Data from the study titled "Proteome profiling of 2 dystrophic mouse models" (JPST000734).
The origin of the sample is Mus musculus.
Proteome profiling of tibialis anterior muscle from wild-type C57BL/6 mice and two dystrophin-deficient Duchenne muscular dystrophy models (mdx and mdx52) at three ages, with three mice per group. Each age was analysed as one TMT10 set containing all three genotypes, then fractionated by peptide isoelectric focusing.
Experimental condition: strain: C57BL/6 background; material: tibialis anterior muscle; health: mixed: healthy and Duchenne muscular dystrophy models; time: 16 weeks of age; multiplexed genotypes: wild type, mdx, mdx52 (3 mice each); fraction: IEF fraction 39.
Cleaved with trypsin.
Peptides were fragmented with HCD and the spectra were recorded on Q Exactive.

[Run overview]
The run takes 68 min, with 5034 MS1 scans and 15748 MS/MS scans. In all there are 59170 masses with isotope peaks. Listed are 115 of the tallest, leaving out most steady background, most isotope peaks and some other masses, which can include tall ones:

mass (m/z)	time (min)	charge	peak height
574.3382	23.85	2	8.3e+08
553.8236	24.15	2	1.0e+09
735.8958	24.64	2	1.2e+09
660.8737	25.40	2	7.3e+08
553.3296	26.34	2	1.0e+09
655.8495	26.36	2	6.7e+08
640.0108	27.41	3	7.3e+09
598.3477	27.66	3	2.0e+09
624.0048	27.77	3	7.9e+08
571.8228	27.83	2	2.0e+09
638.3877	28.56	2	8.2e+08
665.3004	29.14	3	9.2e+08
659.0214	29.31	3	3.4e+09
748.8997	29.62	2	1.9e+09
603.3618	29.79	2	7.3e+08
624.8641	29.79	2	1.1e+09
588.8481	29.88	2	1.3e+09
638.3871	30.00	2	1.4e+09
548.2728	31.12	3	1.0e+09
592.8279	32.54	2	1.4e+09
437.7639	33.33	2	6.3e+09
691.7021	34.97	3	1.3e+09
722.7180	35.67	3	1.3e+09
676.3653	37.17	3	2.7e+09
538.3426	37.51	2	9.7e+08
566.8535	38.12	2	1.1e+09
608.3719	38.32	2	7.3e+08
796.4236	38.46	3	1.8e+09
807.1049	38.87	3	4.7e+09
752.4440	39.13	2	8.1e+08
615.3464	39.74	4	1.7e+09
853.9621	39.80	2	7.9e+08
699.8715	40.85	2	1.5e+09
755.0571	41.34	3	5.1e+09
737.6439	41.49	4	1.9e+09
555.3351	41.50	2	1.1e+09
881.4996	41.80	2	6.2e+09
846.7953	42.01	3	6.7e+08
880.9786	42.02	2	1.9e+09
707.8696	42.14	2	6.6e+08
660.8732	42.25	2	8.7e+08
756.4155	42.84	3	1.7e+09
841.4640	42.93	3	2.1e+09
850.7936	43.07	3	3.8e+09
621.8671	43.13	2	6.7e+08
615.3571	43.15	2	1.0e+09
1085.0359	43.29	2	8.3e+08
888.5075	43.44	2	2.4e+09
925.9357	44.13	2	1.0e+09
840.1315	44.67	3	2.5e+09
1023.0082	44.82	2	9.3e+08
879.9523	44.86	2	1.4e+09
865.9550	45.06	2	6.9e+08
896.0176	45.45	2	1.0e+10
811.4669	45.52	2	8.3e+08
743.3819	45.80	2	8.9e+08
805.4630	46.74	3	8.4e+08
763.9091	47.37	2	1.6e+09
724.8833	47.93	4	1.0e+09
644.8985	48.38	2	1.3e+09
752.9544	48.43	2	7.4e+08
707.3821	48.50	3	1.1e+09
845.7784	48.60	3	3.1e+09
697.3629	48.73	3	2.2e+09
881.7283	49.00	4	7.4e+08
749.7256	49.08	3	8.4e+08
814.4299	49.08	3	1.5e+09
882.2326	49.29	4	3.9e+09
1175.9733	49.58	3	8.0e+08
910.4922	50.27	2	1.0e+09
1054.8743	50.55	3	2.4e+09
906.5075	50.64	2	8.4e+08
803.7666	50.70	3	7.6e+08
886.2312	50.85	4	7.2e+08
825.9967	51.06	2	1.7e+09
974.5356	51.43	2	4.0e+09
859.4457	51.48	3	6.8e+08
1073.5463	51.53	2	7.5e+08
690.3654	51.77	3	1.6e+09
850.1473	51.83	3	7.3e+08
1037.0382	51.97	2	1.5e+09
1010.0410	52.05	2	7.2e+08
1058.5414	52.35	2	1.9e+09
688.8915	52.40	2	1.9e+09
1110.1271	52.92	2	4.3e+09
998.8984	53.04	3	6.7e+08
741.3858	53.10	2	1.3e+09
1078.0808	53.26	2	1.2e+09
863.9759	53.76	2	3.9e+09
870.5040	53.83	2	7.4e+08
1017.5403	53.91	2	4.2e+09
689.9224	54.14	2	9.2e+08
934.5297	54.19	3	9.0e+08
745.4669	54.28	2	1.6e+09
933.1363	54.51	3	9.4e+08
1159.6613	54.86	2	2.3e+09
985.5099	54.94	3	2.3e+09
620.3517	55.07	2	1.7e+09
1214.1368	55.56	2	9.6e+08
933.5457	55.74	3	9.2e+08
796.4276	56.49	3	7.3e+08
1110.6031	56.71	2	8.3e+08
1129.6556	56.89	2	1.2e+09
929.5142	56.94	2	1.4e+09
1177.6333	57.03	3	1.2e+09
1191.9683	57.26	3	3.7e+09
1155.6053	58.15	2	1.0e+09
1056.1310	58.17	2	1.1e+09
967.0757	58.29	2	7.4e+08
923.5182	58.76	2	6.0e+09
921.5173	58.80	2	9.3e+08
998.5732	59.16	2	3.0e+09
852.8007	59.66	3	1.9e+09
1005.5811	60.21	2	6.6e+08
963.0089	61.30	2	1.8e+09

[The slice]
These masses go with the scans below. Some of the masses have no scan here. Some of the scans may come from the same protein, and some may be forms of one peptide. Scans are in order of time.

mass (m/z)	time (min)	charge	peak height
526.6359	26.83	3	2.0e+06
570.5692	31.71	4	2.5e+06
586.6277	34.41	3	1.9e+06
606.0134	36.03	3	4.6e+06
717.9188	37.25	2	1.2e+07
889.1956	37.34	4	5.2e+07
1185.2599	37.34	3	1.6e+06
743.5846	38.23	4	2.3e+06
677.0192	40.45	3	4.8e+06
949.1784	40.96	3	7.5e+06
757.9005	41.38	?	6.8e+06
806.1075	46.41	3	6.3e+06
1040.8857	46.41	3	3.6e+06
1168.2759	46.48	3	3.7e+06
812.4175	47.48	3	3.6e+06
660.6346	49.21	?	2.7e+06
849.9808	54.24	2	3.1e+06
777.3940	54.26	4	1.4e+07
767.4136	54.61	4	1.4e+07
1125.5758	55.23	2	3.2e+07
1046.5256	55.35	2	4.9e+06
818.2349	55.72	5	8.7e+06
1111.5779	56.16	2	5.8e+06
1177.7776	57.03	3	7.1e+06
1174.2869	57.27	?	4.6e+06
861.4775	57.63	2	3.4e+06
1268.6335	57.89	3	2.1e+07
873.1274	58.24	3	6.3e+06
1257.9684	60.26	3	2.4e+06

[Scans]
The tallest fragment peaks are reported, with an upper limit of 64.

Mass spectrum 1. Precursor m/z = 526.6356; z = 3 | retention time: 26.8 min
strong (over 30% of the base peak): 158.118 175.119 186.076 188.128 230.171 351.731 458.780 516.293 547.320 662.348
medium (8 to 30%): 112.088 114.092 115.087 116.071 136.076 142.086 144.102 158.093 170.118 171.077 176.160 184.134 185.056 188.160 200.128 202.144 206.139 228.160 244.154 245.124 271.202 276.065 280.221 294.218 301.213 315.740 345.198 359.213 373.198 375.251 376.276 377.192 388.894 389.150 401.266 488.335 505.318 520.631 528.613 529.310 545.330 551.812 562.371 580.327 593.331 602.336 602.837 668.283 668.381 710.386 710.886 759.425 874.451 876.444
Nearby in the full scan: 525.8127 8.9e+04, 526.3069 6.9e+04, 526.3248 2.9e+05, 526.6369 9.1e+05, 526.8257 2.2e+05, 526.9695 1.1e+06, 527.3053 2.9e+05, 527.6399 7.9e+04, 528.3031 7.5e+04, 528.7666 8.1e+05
Interpreted peaks:
351.73 → b2^2
516.29 → b5^2
230.17 → whole tag
175.12 → y1
547.32 → y5
458.78 → b4^2
662.35 → y6
158.09 → y1-NH3
551.81 → b6^2
593.33 → b7-H2O^2
602.84 → b7^2 isotope
876.44 → y8
245.12 → y2-NH3
602.34 → b7^2
112.09 → Imm-R-NH3
529.31 → y5-H2O
520.63 → parent-H2O^3
401.27 → b3^2
294.22 → b1^2
Suggested sequence: (+229.16)-K(+229.16)DVDDATLSR (prob. 0.99)
Protein: Peripherin (Prph, P15331)

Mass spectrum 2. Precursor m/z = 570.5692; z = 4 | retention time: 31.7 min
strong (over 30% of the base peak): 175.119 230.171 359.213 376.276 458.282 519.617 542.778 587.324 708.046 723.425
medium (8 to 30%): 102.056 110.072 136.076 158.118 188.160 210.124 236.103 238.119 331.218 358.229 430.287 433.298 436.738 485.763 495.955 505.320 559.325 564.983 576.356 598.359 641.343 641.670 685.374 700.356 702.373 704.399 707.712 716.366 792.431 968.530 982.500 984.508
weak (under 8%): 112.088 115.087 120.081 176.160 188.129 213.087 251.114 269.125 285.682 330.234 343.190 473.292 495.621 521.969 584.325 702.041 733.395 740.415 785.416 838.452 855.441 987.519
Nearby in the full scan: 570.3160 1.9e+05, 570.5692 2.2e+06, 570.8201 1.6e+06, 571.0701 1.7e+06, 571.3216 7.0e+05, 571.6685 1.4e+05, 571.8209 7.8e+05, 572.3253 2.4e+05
Interpreted peaks:
230.17 → whole tag
587.32 → b3
376.28 → y1
519.62 → b9^3
723.43 → y4
359.21 → b1
542.78 → b7^2
458.28 → b2
564.98 → y10^3
576.36 → y3
598.36 → y6^2
505.32 → y2
704.40 → y8^2
559.33 → a3
436.74 → b5^2
716.37 → b4
685.37 → int PDK(+229.16)D
331.22 → a1
102.06 → Imm-E
430.29 → a2
120.08 → Imm-F
838.45 → y5
112.09 → Imm-R-NH3
213.09 → int PD
473.29 → int DK(+229.16)
521.97 → y9^3
855.44 → b5-NH3
Suggested sequence: (+229.16)-EVEERPDK(+229.16)DFAEK(+229.16) (prob. 0.99)
Protein: Leucine-rich repeat flightless-interacting protein 1 (Lrrfip1, Q3UZ39)

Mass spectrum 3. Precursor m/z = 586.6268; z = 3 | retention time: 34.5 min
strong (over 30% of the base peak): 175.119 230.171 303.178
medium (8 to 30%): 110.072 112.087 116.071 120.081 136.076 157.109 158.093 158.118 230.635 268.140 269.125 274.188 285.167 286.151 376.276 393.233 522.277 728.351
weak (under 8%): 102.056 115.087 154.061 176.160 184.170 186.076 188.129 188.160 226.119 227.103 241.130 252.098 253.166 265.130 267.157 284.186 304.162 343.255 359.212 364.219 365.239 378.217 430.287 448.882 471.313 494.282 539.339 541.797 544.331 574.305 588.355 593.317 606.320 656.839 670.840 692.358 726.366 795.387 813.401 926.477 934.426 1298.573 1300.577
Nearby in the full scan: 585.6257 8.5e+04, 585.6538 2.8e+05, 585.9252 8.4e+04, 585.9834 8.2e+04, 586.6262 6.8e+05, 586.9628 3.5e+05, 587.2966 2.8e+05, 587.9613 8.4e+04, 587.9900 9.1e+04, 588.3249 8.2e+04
Interpreted peaks:
303.18 → y2
230.17 → whole tag
175.12 → y1
728.35 → b10^2
286.15 → y2-NH3
522.28 → b2
158.09 → y1-NH3
120.08 → Imm-F
136.08 → Imm-Y
112.09 → Imm-R-NH3
285.17 → y2-H2O
393.23 → b1
157.11 → y1-H2O
813.40 → b5
102.06 → Imm-E
670.84 → b9^2
726.37 → b4
365.24 → a1
795.39 → b5-H2O
541.80 → b7^2
494.28 → a2
926.48 → b6
606.32 → b8^2
Suggested sequence: (+229.16)-YEFGSLREEDQR (prob. 0.99)
Protein: Phosphatidylinositol-4-phosphate 3-kinase catalytic subunit type 2 beta (Pik3c2b, E9QAN8)

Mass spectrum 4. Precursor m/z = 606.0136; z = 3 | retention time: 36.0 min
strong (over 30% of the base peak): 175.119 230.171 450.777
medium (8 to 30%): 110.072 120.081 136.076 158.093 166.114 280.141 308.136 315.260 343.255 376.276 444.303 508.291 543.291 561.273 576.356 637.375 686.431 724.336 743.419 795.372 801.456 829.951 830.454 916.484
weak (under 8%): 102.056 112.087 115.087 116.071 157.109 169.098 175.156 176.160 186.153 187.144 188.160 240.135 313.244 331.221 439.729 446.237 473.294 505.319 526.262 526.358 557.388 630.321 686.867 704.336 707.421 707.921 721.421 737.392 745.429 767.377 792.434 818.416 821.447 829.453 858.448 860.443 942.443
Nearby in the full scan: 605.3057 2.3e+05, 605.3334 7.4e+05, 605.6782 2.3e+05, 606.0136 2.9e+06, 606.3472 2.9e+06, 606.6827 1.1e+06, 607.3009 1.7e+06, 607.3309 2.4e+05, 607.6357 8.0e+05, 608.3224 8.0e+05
Interpreted peaks:
230.17 → whole tag
175.12 → y1
450.78 → y6^2
916.48 → b6
343.26 → b1
508.29 → y7^2
637.38 → b7^2
801.46 → b5
444.30 → b2
315.26 → a1
543.29 → y5
158.09 → y1-NH3
686.43 → b4
557.39 → b3
446.24 → y4
112.09 → Imm-R-NH3
169.10 → int PA
102.06 → Imm-E
721.42 → b9^2
473.29 → int DK(+229.16)
157.11 → y1-H2O
737.39 → y11^2
240.14 → int PAA
526.26 → y5-NH3
526.36 → int K(+229.16)PA
686.87 → y10^2
630.32 → y9^2
Suggested sequence: (+229.16)-LTLEDDK(+229.16)PAAER (prob. 0.99)
Protein: U3 small nucleolar RNA-associated protein 18 homolog (Utp18, Q5SSI6)

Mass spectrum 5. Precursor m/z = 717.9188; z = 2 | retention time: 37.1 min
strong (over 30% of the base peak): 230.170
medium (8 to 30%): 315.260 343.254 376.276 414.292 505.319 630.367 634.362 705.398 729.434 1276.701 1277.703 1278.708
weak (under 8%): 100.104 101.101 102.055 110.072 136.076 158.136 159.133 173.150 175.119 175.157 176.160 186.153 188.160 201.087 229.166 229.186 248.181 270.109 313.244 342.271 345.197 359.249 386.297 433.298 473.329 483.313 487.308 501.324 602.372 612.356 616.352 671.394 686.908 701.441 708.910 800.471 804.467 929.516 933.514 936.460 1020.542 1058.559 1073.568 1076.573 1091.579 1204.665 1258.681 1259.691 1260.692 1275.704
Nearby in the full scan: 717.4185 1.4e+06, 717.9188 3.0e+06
Interpreted peaks: no ion series assigned
Suggested sequence: unassigned

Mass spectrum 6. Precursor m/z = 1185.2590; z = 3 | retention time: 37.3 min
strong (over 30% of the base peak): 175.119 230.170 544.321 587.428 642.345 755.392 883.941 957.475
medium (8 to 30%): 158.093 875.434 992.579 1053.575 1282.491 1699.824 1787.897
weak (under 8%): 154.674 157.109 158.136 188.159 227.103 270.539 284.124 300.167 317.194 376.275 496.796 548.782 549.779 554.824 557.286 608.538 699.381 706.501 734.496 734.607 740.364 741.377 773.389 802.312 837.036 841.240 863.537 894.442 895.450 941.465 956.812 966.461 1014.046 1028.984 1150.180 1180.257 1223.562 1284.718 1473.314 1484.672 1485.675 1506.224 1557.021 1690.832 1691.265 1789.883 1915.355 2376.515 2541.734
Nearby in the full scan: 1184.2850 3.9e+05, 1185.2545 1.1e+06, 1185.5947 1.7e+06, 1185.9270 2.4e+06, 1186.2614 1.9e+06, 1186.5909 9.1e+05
Interpreted peaks:
544.32 → y5
230.17 → whole tag
175.12 → y1
957.48 → y10
755.39 → y15^2
883.94 → y17^2
587.43 → b1
992.58 → b4
875.43 → y17-NH3^2
158.09 → y1-NH3
1787.90 → b12
863.54 → b3
894.44 → b12^2
941.47 → y18^2
300.17 → y3-NH3
227.10 → int EP
557.29 → y11^2
284.12 → int PEG
773.39 → y8
496.80 → b4^2
317.19 → y3
734.50 → b2
548.78 → y11-NH3^2
706.50 → a2
157.11 → y1-H2O
Suggested sequence: (+229.16)-K(+229.16)FEEGSFTNSSDQEPEGLRPSGGDVQAAR (prob. 0.99)
Protein: Xin actin-binding repeat-containing protein 1 (Xirp1, O70373)

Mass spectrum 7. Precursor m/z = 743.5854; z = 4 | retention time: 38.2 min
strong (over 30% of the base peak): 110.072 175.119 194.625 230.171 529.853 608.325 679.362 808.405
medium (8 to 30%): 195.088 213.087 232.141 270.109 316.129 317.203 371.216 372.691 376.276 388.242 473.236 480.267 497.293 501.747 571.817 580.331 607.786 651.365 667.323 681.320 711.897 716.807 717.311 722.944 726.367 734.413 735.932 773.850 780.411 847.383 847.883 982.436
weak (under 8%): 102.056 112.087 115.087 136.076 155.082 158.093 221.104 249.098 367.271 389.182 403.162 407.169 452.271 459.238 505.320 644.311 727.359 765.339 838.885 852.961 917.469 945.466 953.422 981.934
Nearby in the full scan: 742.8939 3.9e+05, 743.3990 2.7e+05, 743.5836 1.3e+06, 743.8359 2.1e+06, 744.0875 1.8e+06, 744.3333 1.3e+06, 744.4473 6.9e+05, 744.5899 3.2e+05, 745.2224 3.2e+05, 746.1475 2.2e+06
Interpreted peaks:
110.07 → Imm-H
808.41 → b5
230.17 → whole tag
175.12 → y1
608.33 → b3
679.36 → b4
194.63 → y3^2
388.24 → y3
473.24 → b6^2
480.27 → b2
607.79 → b9^2
270.11 → int GPD
780.41 → a5
213.09 → int PD
195.09 → int HG
316.13 → int PW(+31.99)
501.75 → b7^2
681.32 → b10^2
317.20 → b1
371.22 → y3-NH3
651.37 → a4
580.33 → a3
155.08 → int GP
102.06 → Imm-E
403.16 → int PW(+31.99)S
644.31 → y6-NH3
136.08 → Imm-Y
945.47 → b6
917.47 → a6
452.27 → a2
158.09 → y1-NH3
407.17 → int HGPD
838.89 → b12^2
112.09 → Imm-R-NH3
Suggested sequence: (+229.16)-SYQAEHGPDFPW(+31.99)SVGEDM(+15.99)SADGRR (prob. 0.80)
Protein: Phosphatidylserine lipase ABHD16A (Abhd16a, Q9Z1Q2), if the peptide is right

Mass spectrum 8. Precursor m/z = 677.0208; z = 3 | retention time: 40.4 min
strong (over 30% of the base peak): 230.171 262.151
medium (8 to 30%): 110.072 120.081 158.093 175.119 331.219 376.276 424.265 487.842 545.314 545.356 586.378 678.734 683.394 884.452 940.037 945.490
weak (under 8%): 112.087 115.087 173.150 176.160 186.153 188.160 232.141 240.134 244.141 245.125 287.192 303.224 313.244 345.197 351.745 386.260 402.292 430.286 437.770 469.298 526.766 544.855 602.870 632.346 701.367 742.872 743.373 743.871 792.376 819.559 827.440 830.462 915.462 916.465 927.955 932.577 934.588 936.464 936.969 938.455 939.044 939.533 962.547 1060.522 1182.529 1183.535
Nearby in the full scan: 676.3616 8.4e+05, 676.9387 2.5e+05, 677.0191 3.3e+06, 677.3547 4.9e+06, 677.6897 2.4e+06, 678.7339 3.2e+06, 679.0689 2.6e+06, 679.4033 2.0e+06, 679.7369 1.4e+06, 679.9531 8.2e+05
Interpreted peaks:
262.15 → y2
230.17 → whole tag
545.31 → b3
120.08 → Imm-F
175.12 → y1
586.38 → int DLK(+229.16)
331.22 → b1
884.45 → b11^2
158.09 → y1-NH3
424.27 → y5^2
430.29 → b2
632.35 → b4
792.38 → b5
1183.54 → b8 isotope
245.13 → y2-NH3
1182.53 → b8
303.22 → a1
743.87 → y10^2 2nd isotope
743.37 → y10^2 isotope
244.14 → y2-H2O
742.87 → y10^2
112.09 → Imm-R-NH3
962.55 → y6
402.29 → a2
Suggested sequence: (+229.16)-TVDSC(+57.02)FQDLK(+229.16)DSR (prob. 0.99)
Protein: Leucine zipper transcription factor-like protein 1 (Lztfl1, Q9JHQ5)

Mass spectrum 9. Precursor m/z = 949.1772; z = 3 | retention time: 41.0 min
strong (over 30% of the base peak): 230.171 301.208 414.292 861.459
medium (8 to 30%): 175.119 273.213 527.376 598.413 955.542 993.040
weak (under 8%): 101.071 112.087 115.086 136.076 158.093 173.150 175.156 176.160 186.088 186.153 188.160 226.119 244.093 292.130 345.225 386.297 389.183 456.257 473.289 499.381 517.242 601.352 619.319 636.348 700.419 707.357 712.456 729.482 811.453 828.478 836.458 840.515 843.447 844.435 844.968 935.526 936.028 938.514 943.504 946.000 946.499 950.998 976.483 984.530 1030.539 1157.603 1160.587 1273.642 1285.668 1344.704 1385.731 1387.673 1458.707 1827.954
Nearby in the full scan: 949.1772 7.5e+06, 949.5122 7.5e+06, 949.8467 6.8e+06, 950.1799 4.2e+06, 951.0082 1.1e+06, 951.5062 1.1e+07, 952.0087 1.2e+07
Interpreted peaks:
861.46 → y7
230.17 → whole tag
414.29 → b2
301.21 → b1
527.38 → b3
993.04 → b14^2
598.41 → b4
273.21 → a1
955.54 → b7
175.12 → y1
386.30 → a2
712.46 → b5
844.97 → y12^2
946.50 → y14^2 isotope
1157.60 → b9
226.12 → int PQ
601.35 → int QK(+229.16)D
473.29 → int K(+229.16)D
844.44 → y7-NH3
345.23 → y3
984.53 → b14-NH3^2
840.52 → b6
946.00 → y14^2
836.46 → y12-NH3^2
943.50 → parent-NH3^3
158.09 → y1-NH3
636.35 → y5
499.38 → a3
976.48 → y8
700.42 → int VQK(+229.16)D
292.13 → int QY
936.03 → b13^2 isotope
389.18 → int PQY
101.07 → Imm-Q
136.08 → Imm-Y
517.24 → int PQYQ
1285.67 → b10
938.51 → b7-NH3
456.26 → y4-NH3
244.09 → int QD
186.09 → int AN
935.53 → b13^2
619.32 → y5-NH3
112.09 → Imm-R-NH3
Suggested sequence: (+229.16)-ALLANQDSDQVQK(+229.16)DPQYQGLR (prob. 0.99)
Protein: Serine--tRNA ligase, mitochondrial (Sars2, Q9JJL8)

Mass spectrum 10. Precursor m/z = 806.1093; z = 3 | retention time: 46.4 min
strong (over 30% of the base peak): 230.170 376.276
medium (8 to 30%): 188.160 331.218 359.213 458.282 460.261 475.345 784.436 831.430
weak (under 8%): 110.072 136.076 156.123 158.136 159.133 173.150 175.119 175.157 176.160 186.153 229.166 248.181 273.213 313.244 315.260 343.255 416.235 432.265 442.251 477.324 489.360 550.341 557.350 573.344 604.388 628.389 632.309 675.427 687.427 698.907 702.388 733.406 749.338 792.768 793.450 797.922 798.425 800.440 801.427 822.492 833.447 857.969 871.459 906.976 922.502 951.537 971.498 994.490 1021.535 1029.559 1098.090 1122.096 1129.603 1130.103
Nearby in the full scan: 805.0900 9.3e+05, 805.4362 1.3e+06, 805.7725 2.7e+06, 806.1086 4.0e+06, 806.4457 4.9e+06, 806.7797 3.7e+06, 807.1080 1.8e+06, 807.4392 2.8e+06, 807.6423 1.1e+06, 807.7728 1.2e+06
Interpreted peaks:
230.17 → whole tag
376.28 → y1
475.35 → y2
359.21 → b1
831.43 → b5
460.26 → b2
331.22 → a1
604.39 → y3
702.39 → b4
798.43 → b9^2 isotope
822.49 → y5
971.50 → b12^2
675.43 → y4
797.92 → b9^2
573.34 → b3
1029.56 → y13^2
857.97 → y10^2
800.44 → parent-NH3^3
871.46 → b10^2
906.98 → b11^2
793.45 → y9^2
951.54 → y6
733.41 → b8^2
136.08 → Imm-Y
994.49 → b6
442.25 → b2-H2O
922.50 → y11^2
432.27 → a2
Suggested sequence: (+229.16)-ETLEEYNK(+229.16)EFAEVK(+229.16) (prob. 0.90)
Protein: Protein CASP (Cux1, P70403)

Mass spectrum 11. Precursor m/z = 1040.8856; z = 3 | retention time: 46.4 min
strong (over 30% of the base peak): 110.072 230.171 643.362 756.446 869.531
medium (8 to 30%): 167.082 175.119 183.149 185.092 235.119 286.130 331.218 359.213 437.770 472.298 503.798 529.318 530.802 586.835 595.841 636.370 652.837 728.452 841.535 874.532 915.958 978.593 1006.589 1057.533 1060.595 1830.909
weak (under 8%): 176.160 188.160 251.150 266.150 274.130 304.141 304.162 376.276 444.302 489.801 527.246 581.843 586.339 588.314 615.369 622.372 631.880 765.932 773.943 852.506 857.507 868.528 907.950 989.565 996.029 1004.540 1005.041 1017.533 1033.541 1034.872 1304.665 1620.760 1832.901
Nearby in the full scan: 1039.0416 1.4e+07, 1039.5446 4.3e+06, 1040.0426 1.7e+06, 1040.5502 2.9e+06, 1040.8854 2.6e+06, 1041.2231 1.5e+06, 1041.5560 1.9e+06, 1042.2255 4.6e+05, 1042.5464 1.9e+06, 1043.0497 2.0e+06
Interpreted peaks:
869.53 → b6
110.07 → Imm-H
756.45 → b5
643.36 → b4
230.17 → whole tag
359.21 → b1
437.77 → y5^2
503.80 → b7^2
874.53 → y5
1006.59 → b7
175.12 → y1
530.80 → y7^2
235.12 → int HP
586.84 → b9-H2O^2
728.45 → a5
915.96 → y14^2
472.30 → b2
167.08 → int PS-H2O
1060.60 → y7
331.22 → a1
978.59 → a7
1057.53 → y17^2
529.32 → b3
636.37 → b10-H2O^2
595.84 → b9^2
185.09 → int PS
652.84 → y9^2
841.54 → a6
1830.91 → y14
615.37 → a4
251.15 → int LH
1304.67 → y9
444.30 → a2
1620.76 → y12
857.51 → y5-NH3
588.31 → y8^2
527.25 → int PISND
1034.87 → parent-NH3^3
304.16 → y2
989.57 → y6
852.51 → b6-NH3
Suggested sequence: (+229.16)-EIGNLLHPSVPISNDEDADNK(+229.16)VER isolated at M+1 (prob. 0.99)
Protein: Serine--tRNA ligase, cytoplasmic (Sars1, P26638)

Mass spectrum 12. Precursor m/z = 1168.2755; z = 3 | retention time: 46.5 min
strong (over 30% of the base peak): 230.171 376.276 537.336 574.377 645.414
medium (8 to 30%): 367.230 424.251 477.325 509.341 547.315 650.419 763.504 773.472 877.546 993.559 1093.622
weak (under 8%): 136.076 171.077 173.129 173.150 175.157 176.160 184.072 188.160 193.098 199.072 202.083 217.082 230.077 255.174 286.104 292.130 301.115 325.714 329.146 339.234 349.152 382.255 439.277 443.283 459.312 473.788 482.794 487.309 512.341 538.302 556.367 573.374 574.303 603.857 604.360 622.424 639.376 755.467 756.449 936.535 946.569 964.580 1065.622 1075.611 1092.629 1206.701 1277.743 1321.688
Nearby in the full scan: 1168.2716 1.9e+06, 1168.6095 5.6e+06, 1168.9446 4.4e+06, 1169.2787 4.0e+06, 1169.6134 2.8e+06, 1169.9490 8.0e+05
Interpreted peaks:
574.38 → y3
645.41 → y4
376.28 → y1
230.17 → whole tag
537.34 → b3
650.42 → b4
993.56 → y7
424.25 → b2
763.50 → b5
1093.62 → b8
367.23 → b1
477.33 → y2
877.55 → b6
547.32 → b8^2
773.47 → y5
509.34 → a3
756.45 → y5-NH3
439.28 → b6^2
1206.70 → b9
136.08 → Imm-Y
1277.74 → b10
473.79 → b7-H2O^2
482.79 → b7^2
339.23 → a1
936.54 → y6
325.71 → b4^2
604.36 → b9^2 isotope
603.86 → b9^2
964.58 → b7
459.31 → y2-H2O
622.42 → a4
217.08 → int SE
382.26 → b5^2
1092.63 → y8
946.57 → b7-H2O
755.47 → y5-H2O
1321.69 → y10
329.15 → int VND
199.07 → int SE-H2O
1075.61 → b8-H2O
349.15 → int GYQ
556.37 → y3-H2O
202.08 → int NS
230.08 → int ND
184.07 → int NS-H2O
292.13 → int YQ
1065.62 → a8
301.12 → int NGE
639.38 → b10^2
Suggested sequence: (+229.16)-HGIILNSEIATNGETSDTVNDVGYQAPTK(+229.16) (prob. 0.99)
Protein: Leucine-rich repeat flightless-interacting protein 1 (Lrrfip1, Q3UZ39)

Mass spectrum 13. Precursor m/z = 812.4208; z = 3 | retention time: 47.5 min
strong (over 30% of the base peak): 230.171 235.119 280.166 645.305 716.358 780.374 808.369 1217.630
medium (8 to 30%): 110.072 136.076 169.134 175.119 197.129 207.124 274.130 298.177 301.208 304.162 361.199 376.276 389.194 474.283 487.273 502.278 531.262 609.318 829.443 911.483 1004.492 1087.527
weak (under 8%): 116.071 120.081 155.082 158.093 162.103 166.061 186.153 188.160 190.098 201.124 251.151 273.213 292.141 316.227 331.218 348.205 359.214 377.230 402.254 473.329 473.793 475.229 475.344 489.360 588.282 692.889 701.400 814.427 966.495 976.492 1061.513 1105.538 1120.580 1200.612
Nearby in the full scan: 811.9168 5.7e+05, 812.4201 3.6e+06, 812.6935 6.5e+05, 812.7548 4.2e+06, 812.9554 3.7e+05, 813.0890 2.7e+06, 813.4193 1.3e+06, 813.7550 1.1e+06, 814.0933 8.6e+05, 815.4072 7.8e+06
Interpreted peaks:
808.37 → b6
716.36 → y6
230.17 → whole tag
645.31 → b5
280.17 → int PVT-H2O
780.37 → a6
1217.63 → y11
235.12 → int PH
169.13 → int PV-CO
531.26 → b3
304.16 → y2
175.12 → y1
136.08 → Imm-Y
110.07 → Imm-H
829.44 → y7
389.19 → int PGPH
502.28 → int PGPHL
1087.53 → b9-H2O
197.13 → int PV
609.32 → y11^2
298.18 → int PVT
207.12 → int PH-CO
1004.49 → b8
1105.54 → b9
1120.58 → y10
359.21 → b1
155.08 → int PG
201.12 → int VT
588.28 → b4
251.15 → int HL
292.14 → int GPH
966.50 → y8
158.09 → y1-NH3
1200.61 → b10-H2O
348.21 → int PHL
976.49 → a8
331.22 → a1
Suggested sequence: (+229.16)-EGDGGYPVTIPGPHLPVSEER (prob. 0.99)
Protein: Rho guanine nucleotide exchange factor 12 (Arhgef12, Q8R4H2)

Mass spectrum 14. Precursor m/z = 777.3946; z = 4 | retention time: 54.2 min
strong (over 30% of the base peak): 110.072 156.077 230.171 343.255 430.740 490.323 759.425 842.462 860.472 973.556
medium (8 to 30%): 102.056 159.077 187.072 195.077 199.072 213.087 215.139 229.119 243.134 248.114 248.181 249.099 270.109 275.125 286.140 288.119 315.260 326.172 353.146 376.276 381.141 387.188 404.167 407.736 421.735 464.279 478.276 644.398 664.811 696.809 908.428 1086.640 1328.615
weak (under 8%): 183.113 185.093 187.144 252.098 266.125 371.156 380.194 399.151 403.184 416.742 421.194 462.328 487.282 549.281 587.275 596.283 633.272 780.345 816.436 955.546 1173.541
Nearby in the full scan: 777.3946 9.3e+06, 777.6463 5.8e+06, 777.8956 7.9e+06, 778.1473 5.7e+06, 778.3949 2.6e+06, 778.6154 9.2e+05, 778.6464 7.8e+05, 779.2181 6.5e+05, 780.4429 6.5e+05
Interpreted peaks:
490.32 → b2
860.47 → b6
110.07 → Imm-H
156.08 → y1
842.46 → b6-H2O
759.43 → b5
973.56 → b7
343.26 → b1
230.17 → whole tag
243.13 → int LE
187.07 → int GE
275.13 → y2-H2O
664.81 → y11-CH4SO^2
270.11 → int PGD
288.12 → int ETG
644.40 → b4
215.14 → int TI
213.09 → int PD
159.08 → int TG
286.14 → int GEV
696.81 → y11^2
315.26 → a1
387.19 → int GDTI
102.06 → Imm-E
1328.62 → y11-CH4SO
404.17 → y3-NH3
1086.64 → b8
229.12 → int EV
955.55 → b7-H2O
266.13 → int QH
403.18 → y3-H2O
462.33 → a2
780.35 → y6
421.19 → y3
633.27 → y5
185.09 → int PD-CO
371.16 → int PGDT
187.14 → int TI-CO
Suggested sequence: (+229.16)-IFPGDTILETGEVIPPM(+15.99)RDFPDQHH (prob. 0.99)
Protein: NADH dehydrogenase [ubiquinone] 1 beta subcomplex subunit 6 (Ndufb6, Q3UIU2)

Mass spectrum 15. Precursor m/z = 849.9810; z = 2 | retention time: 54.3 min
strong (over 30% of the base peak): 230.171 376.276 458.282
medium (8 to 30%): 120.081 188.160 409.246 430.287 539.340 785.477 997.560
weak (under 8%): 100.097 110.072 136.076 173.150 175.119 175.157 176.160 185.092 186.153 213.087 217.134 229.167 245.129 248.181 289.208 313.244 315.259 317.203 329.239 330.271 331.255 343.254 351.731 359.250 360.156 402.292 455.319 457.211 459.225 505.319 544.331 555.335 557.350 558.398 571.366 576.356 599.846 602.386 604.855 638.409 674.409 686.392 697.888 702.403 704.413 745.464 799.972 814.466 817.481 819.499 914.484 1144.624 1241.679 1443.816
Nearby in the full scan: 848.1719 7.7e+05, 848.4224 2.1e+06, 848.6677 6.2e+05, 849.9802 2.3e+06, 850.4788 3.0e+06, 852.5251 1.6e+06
Interpreted peaks:
230.17 → whole tag
458.28 → b1
376.28 → y1
539.34 → y2
785.48 → y4
997.56 → y6
120.08 → Imm-F
430.29 → a1
1241.68 → y8
914.48 → b5
360.16 → int FPD
213.09 → int PD
136.08 → Imm-Y
638.41 → y3
702.40 → b3
674.41 → a3
217.13 → int PF-CO
459.23 → int PDFV
245.13 → int PF
555.34 → b2
185.09 → int PD-CO
1144.62 → y7
359.25 → y1-NH3
457.21 → int PFPD
Suggested sequence: (+229.16)-K(+100.02)PFPDFVYK(+229.16) (prob. 0.90)
Protein: Dihydropyrimidinase-related protein 2 (Dpysl2, O08553)

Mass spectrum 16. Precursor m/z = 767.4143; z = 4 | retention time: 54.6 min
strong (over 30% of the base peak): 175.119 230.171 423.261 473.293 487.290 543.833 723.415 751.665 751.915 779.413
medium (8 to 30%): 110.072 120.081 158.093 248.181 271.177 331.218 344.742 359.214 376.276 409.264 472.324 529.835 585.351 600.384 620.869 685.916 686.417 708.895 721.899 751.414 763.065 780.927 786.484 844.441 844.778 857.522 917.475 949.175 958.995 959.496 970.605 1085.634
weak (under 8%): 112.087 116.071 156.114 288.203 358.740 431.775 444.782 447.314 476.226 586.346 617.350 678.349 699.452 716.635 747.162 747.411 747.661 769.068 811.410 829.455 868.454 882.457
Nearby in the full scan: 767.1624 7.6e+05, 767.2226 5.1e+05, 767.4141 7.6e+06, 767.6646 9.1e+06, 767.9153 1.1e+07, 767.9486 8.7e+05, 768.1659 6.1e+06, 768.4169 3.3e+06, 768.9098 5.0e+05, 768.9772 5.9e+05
Interpreted peaks:
723.42 → y13^2
751.67 → parent-CH4SO^4 isotope
487.29 → b4^2
751.92 → parent-CH4SO^4 2nd isotope
175.12 → y1
230.17 → whole tag
543.83 → b5^2
423.26 → b3^2
780.93 → y14^2
751.41 → parent-CH4SO^4
970.61 → y9
857.52 → y8
786.48 → y7
120.08 → Imm-F
359.21 → b1
1085.63 → y10
158.09 → y1-NH3
600.38 → y5
917.48 → y17^2
271.18 → y2-NH3
472.32 → y4
331.22 → a1
476.23 → int DFGR
699.45 → y6
617.35 → b6^2
811.41 → b10^2
288.20 → y2
112.09 → Imm-R-NH3
358.74 → b2^2
Suggested sequence: (+229.16)-EK(+229.16)EQLM(+15.99)ASDDFGRDLASVQALLR (prob. 0.99)
Protein: Spectrin alpha chain, non-erythrocytic 1 (Sptan1, P16546)

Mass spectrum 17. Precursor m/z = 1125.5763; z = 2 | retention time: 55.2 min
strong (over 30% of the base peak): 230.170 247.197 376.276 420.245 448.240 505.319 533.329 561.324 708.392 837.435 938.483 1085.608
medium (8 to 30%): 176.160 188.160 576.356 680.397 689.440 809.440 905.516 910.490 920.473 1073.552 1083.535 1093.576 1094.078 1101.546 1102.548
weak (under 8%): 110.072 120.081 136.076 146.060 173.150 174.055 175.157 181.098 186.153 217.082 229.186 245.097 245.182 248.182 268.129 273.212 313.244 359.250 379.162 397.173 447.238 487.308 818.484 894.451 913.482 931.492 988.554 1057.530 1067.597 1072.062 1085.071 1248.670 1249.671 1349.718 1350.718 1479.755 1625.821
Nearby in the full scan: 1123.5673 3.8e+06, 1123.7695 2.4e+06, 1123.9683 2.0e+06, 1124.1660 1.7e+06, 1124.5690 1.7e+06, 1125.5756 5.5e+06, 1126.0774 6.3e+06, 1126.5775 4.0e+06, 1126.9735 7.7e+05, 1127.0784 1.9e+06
Interpreted peaks:
448.24 → b1
230.17 → whole tag
376.28 → y1
561.32 → b2
837.44 → b4
533.33 → a2
420.25 → a1
1085.61 → y8-CH4SO
938.48 → b5
505.32 → y2
708.39 → b3
576.36 → y3
1094.08 → parent-CH4SO^2 isotope
689.44 → y4
680.40 → a3
920.47 → b5-H2O
1102.55 → b6 isotope
1101.55 → b6
1073.55 → a6
809.44 → a4
905.52 → y6
1093.58 → parent-CH4SO^2
1083.54 → b6-H2O
910.49 → a5
818.48 → y5
120.08 → Imm-F
1249.67 → y9-CH4SO isotope
1350.72 → y10-CH4SO isotope
487.31 → y2-H2O
1349.72 → y10-CH4SO
1248.67 → y9-CH4SO
988.55 → y7-CH4SO
136.08 → Imm-Y
245.10 → int PM(+15.99)
359.25 → y1-NH3
1625.82 → y12-CH4SO
217.08 → int SE
Suggested sequence: (+229.16)-W(+31.99)LFETYPM(+15.99)SELAEK(+229.16) (prob. 0.80); (+229.16)-W(+31.99)LFETYP(+15.99)MSELAEK(+229.16) (prob. 0.05)
Protein: Xin actin-binding repeat-containing protein 1 (Xirp1, O70373)

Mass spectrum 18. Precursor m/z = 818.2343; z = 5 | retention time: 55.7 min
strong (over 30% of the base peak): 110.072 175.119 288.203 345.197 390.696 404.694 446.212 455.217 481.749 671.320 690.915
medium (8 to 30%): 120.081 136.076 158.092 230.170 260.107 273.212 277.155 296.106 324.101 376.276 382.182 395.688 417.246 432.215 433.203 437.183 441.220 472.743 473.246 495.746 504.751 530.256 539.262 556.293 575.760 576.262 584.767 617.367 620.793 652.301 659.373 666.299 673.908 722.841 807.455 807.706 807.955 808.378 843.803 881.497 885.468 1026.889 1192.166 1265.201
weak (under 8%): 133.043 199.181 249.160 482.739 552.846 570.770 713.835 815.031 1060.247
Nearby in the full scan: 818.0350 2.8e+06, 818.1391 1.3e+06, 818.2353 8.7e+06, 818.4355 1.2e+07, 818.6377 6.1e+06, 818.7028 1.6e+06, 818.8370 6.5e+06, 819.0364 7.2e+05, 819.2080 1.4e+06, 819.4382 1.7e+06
Interpreted peaks:
345.20 → b1
288.20 → y2
671.32 → b4
446.21 → b6-H2O^2
110.07 → Imm-H
455.22 → b6^2
404.69 → b5^2
175.12 → y1
690.92 → y11^2
230.17 → whole tag
495.75 → b7-H2O^2
885.47 → y7
584.77 → b8^2
296.11 → int C(+57.02)Y-CO
437.18 → int C(+57.02)YL
539.26 → b3-NH3
324.10 → int C(+57.02)Y
120.08 → Imm-F
881.50 → y20^3
666.30 → b9^2
843.80 → y19^3
659.37 → y5
136.08 → Imm-Y
556.29 → b3
722.84 → b10^2
1265.20 → y19^2
1026.89 → y23^3
504.75 → b7^2
417.25 → y3
576.26 → b8-H2O^2 isotope
575.76 → b8-H2O^2
395.69 → b5-H2O^2
158.09 → y1-NH3
260.11 → int VC(+57.02)
277.16 → int YL
808.38 → b5
713.84 → b10-H2O^2
133.04 → Imm-C(cam)
249.16 → int YL-CO
Suggested sequence: (+229.16)-DPNDHTVC(+57.02)YLLFANQSEK(+229.16)DILLRPELEELR isolated at M+1 (prob. 0.95)
Protein: NADH-cytochrome b5 reductase 3 (Cyb5r3, Q9DCN2)

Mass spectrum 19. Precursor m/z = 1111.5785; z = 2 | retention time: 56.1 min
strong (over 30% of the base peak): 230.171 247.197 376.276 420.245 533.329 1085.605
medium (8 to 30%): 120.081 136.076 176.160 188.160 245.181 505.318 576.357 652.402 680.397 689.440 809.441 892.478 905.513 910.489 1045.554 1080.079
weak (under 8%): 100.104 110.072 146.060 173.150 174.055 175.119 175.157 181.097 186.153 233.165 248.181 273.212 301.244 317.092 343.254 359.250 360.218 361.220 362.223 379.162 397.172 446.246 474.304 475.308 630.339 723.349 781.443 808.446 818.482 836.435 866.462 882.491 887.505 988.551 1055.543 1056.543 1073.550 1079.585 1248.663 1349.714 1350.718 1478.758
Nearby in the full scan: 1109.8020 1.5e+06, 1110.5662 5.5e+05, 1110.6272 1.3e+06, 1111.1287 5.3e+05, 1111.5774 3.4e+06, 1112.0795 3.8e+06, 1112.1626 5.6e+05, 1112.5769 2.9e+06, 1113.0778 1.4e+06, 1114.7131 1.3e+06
Interpreted peaks:
420.25 → b1
230.17 → whole tag
376.28 → y1
533.33 → b2
1085.61 → y8-CH4SO
809.44 → b4
910.49 → b5
680.40 → b3
505.32 → y2
120.08 → Imm-F
576.36 → y3
892.48 → b5-H2O
689.44 → y4
652.40 → a3
136.08 → Imm-Y
1045.55 → a6
905.51 → y6
1073.55 → b6
1056.54 → b6-H2O isotope
781.44 → a4
1055.54 → b6-H2O
818.48 → y5
1350.72 → y10-CH4SO isotope
1349.71 → y10-CH4SO
1248.66 → y9-CH4SO
882.49 → a5
988.55 → y7-CH4SO
359.25 → y1-NH3
1478.76 → y11-CH4SO
887.51 → y6-H2O
Suggested sequence: (+229.16)-W(+3.99)LFETYPM(+15.99)SELAEK(+229.16) (prob. 0.80); (+229.16)-W(+3.99)LFETYP(+15.99)MSELAEK(+229.16) (prob. 0.10)
Protein: Xin actin-binding repeat-containing protein 1 (Xirp1, O70373)

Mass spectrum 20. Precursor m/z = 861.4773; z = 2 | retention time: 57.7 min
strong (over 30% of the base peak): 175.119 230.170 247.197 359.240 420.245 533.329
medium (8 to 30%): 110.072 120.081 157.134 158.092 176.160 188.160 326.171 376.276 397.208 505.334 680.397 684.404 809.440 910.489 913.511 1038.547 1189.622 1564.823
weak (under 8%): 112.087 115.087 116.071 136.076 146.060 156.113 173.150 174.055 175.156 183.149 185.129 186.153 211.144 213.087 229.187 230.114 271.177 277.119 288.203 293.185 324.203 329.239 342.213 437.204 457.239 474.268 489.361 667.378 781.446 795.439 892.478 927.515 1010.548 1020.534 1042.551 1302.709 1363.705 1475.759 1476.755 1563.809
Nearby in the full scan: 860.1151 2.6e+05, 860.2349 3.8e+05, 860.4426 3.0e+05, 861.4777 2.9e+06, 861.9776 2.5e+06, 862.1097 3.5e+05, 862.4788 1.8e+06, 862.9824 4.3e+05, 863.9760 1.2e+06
Interpreted peaks:
420.25 → b1
359.24 → y3
230.17 → whole tag
175.12 → y1
533.33 → b2
326.17 → int PLD
809.44 → b4
505.33 → a2
684.40 → y6
913.51 → y8
1189.62 → y10
397.21 → int PLDA
680.40 → b3
1038.55 → b6
120.08 → Imm-F
157.13 → int AI-CO
158.09 → y1-NH3
910.49 → b5
183.15 → int PL-CO
1302.71 → y11
667.38 → y6-NH3
1020.53 → b6-H2O
185.13 → int AI
211.14 → int PL
1042.55 → y9
781.45 → a4
271.18 → y2-NH3
457.24 → y4-NH3
342.21 → y3-NH3
892.48 → b5-H2O
474.27 → y4
288.20 → y2
112.09 → Imm-R-NH3
1363.71 → b9
230.11 → int TQ
277.12 → int FE
1010.55 → a6
795.44 → y7-NH3
Suggested sequence: (+229.16)-W(+3.99)IFETQPLDAIR (prob. 0.90)
Protein: Xin actin-binding repeat-containing protein 1 (Xirp1, O70373)

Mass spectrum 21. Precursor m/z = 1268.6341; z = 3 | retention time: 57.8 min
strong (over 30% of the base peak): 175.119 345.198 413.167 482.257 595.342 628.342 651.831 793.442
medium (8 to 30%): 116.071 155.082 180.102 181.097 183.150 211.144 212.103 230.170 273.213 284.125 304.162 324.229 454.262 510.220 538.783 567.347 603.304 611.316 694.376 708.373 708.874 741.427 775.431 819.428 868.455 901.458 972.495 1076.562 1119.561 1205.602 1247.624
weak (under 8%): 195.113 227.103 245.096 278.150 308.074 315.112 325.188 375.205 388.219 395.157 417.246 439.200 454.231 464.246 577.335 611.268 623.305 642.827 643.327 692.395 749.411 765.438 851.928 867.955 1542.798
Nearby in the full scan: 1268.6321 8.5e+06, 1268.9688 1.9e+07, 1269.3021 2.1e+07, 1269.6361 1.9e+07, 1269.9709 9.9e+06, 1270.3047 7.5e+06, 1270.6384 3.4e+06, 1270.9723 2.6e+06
Interpreted peaks:
595.34 → b3
628.34 → y5
482.26 → b2
345.20 → b1
175.12 → y1
651.83 → b10^2
793.44 → b5
413.17 → int PGEE
603.30 → b9^2
708.87 → b11^2 isotope
567.35 → a3
454.26 → a2
211.14 → int LP
708.37 → b11^2
775.43 → b5-H2O
510.22 → int PGEEP
972.50 → y8
183.15 → int LP-CO
901.46 → y7
284.13 → int PGE
155.08 → int PG
212.10 → int PN
741.43 → y6
1119.56 → y9
538.78 → b8^2
1205.60 → b9
304.16 → y2
611.32 → y5-NH3
324.23 → int PLI
230.17 → whole tag
1076.56 → b8
1247.62 → y10
245.10 → int PM(+15.99)
439.20 → int PPPM(+15.99)
325.19 → int LPN
623.31 → int PGEEPL
315.11 → int C(+57.02)GP
195.11 → int PP
611.27 → int PTPGEE
227.10 → int EP
577.34 → b3-H2O
308.07 → int M(+15.99)C(+57.02)
692.40 → b4
464.25 → b2-H2O
454.23 → int PNLE
417.25 → y3
388.22 → b5-H2O^2
643.33 → b10-H2O^2 isotope
642.83 → b10-H2O^2
Suggested sequence: (+229.16)-DHLPTPGEEPLILM(+15.99)C(+57.02)GPPPM(+15.99)IQFAC(+57.02)LPNLER (prob. 0.99)
Protein: NADH-cytochrome b5 reductase 3 (Cyb5r3, Q9DCN2)

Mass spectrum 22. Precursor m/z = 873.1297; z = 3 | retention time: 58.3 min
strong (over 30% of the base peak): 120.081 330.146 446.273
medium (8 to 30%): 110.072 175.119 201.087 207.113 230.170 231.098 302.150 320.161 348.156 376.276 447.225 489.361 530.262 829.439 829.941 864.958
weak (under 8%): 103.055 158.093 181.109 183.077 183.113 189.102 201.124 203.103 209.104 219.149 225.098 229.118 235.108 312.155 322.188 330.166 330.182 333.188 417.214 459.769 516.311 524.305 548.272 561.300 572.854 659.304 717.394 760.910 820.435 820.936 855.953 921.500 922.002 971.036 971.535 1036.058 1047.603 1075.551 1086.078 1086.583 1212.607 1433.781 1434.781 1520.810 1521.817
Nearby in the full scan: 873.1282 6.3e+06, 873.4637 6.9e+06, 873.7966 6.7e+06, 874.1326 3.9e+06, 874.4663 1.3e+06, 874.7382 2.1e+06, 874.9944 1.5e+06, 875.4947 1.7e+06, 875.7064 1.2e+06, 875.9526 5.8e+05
Interpreted peaks:
120.08 → Imm-F
446.27 → y4
330.15 → b3-H2O
348.16 → b3
110.07 → Imm-H
230.17 → whole tag
447.23 → b4
207.11 → int SF-CO
530.26 → b5-H2O
829.94 → y13^2 isotope
231.10 → int TE
829.44 → y13^2
201.09 → b2
864.96 → y14^2
175.12 → y1
320.16 → a3
659.30 → b6-H2O
922.00 → y15^2 isotope
760.91 → y12^2
330.17 → int VTE
201.12 → int VT
921.50 → y15^2
1086.58 → y18^2 isotope
209.10 → int AH
235.11 → int SF
561.30 → y5
183.08 → b2-H2O
971.54 → y16^2 isotope
1521.82 → y12 isotope
312.16 → int VTE-H2O
183.11 → int VT-H2O
1520.81 → y12
717.39 → y11^2
971.04 → y16^2
333.19 → y3
548.27 → b5
203.10 → int TE-CO
225.10 → int HS
1047.60 → y7
820.94 → y13-H2O^2 isotope
1086.08 → y18^2
1434.78 → y11 isotope
855.95 → y14-H2O^2
158.09 → y1-NH3
181.11 → int AH-CO
524.31 → y7^2
1433.78 → y11
820.44 → y13-H2O^2
322.19 → int LAH
229.12 → int EV
Suggested sequence: (+42.01)-ASFVTEVLAHSGSLEK(+229.16)EDLGTR (prob. 0.99)
Protein: Centromere/kinetochore protein zw10 homolog (Zw10, O54692)

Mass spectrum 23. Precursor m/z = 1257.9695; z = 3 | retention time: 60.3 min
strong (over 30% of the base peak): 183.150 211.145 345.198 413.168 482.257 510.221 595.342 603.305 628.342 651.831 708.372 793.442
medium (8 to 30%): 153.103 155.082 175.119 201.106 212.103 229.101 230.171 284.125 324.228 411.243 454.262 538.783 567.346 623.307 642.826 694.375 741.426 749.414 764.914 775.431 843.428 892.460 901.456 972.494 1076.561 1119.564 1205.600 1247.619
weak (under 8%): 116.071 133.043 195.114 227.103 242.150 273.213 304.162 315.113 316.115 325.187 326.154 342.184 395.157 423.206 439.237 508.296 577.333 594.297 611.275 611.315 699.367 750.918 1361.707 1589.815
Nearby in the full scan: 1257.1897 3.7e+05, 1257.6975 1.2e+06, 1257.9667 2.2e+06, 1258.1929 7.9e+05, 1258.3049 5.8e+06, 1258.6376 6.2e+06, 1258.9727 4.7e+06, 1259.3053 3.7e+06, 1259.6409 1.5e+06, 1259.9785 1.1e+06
Compared with scan 21, this peptide measures about 31.99 Da lighter. Recurring here: scan 21's y1, y2, y5, y6, y7, y8, y9 and y10.
Interpreted peaks:
595.34 → b3
651.83 → b10^2
482.26 → b2
628.34 → y5
793.44 → b5
708.37 → b11^2
603.31 → b9^2
345.20 → b1
413.17 → int PGEE
211.15 → int LP
183.15 → int LP-CO
510.22 → int PGEEP
775.43 → b5-H2O
175.12 → y1
284.13 → int PGE
538.78 → b8^2
843.43 → y14^2
567.35 → a3
155.08 → int PG
454.26 → a2
972.49 → y8
230.17 → whole tag
1205.60 → b9
1119.56 → y9
901.46 → y7
229.10 → int PM
324.23 → int PLI
212.10 → int PN
741.43 → y6
764.91 → b12^2
1247.62 → y10
642.83 → b10-H2O^2
1076.56 → b8
201.11 → int PM-CO
623.31 → int PGEEPL
304.16 → y2
594.30 → b9-H2O^2
227.10 → int EP
423.21 → int PPPM
195.11 → int PP
577.33 → b3-H2O
699.37 → b11-H2O^2
316.12 → int GEE
315.11 → int C(+57.02)GP
439.24 → int PPMI
325.19 → int LPN
133.04 → Imm-C(cam)
611.32 → y5-NH3
342.18 → int PMI
242.15 → int IQ
326.15 → int PPM
Suggested sequence: (+229.16)-DHLPTPGEEPLILMC(+57.02)GPPPMIQFAC(+57.02)LPNLER (prob. 0.99)
Protein: NADH-cytochrome b5 reductase 3 (Cyb5r3, Q9DCN2)

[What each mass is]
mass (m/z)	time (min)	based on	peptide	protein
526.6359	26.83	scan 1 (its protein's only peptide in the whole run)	(+229.16)-K(+229.16)DVDDATLSR	Prph (rests on one peptide)
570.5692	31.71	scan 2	(+229.16)-EVEERPDK(+229.16)DFAEK(+229.16)	Lrrfip1
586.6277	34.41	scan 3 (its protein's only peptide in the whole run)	(+229.16)-YEFGSLREEDQR	Pik3c2b (rests on one peptide)
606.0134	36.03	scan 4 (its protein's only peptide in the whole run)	(+229.16)-LTLEDDK(+229.16)PAAER	Utp18 (rests on one peptide)
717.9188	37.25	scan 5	unknown	-
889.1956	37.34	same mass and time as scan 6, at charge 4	(+229.16)-K(+229.16)FEEGSFTNSSDQEPEGLRPSGGDVQAAR	Xirp1
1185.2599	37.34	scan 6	(+229.16)-K(+229.16)FEEGSFTNSSDQEPEGLRPSGGDVQAAR	Xirp1
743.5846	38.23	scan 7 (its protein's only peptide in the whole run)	(+229.16)-SYQAEHGPDFPW(+31.99)SVGEDM(+15.99)SADGRR (uncertain)	Abhd16a, if the peptide is right (rests on one peptide)
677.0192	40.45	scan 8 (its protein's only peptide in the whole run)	(+229.16)-TVDSC(+57.02)FQDLK(+229.16)DSR	Lztfl1 (rests on one peptide)
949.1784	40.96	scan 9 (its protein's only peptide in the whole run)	(+229.16)-ALLANQDSDQVQK(+229.16)DPQYQGLR	Sars2 (rests on one peptide)
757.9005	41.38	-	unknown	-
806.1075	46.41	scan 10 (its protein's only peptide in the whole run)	(+229.16)-ETLEEYNK(+229.16)EFAEVK(+229.16)	Cux1 (rests on one peptide)
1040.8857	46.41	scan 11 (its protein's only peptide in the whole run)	(+229.16)-EIGNLLHPSVPISNDEDADNK(+229.16)VER isolated at M+1	Sars1 (rests on one peptide)
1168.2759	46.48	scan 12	(+229.16)-HGIILNSEIATNGETSDTVNDVGYQAPTK(+229.16)	Lrrfip1
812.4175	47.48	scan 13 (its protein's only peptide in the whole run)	(+229.16)-EGDGGYPVTIPGPHLPVSEER	Arhgef12 (rests on one peptide)
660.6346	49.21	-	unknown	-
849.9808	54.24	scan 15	(+229.16)-K(+100.02)PFPDFVYK(+229.16)	Dpysl2
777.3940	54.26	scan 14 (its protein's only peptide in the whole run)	(+229.16)-IFPGDTILETGEVIPPM(+15.99)RDFPDQHH	Ndufb6 (rests on one peptide)
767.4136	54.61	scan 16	(+229.16)-EK(+229.16)EQLM(+15.99)ASDDFGRDLASVQALLR	Sptan1
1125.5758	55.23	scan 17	(+229.16)-W(+31.99)LFETYPM(+15.99)SELAEK(+229.16) (site uncertain)	Xirp1
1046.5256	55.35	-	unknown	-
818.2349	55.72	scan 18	(+229.16)-DPNDHTVC(+57.02)YLLFANQSEK(+229.16)DILLRPELEELR isolated at M+1	Cyb5r3
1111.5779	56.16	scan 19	(+229.16)-W(+3.99)LFETYPM(+15.99)SELAEK(+229.16) (site uncertain)	Xirp1
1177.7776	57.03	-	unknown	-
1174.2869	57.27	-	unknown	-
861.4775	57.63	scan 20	(+229.16)-W(+3.99)IFETQPLDAIR	Xirp1
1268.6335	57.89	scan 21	(+229.16)-DHLPTPGEEPLILM(+15.99)C(+57.02)GPPPM(+15.99)IQFAC(+57.02)LPNLER	Cyb5r3
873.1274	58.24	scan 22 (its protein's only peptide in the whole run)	(+42.01)-ASFVTEVLAHSGSLEK(+229.16)EDLGTR	Zw10 (rests on one peptide)
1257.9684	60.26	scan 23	(+229.16)-DHLPTPGEEPLILMC(+57.02)GPPPMIQFAC(+57.02)LPNLER	Cyb5r3

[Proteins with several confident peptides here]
- Scans 2 and 12: 2 peptides of Leucine-rich repeat flightless-interacting protein 1 (Lrrfip1, Q3UZ39). These scans cover residues 51-63 and 195-223 of its 729 residues.
- Scans 6, 17, 19 and 20: 3 peptides of Xin actin-binding repeat-containing protein 1 (Xirp1, O70373). These scans cover residues 129-157, 309-320 and 600-613 of its 1129 residues.
- Scans 18, 21 and 23: 2 peptides of NADH-cytochrome b5 reductase 3 (Cyb5r3, Q9DCN2). These scans cover residues 197-226 and 260-290 of its 301 residues.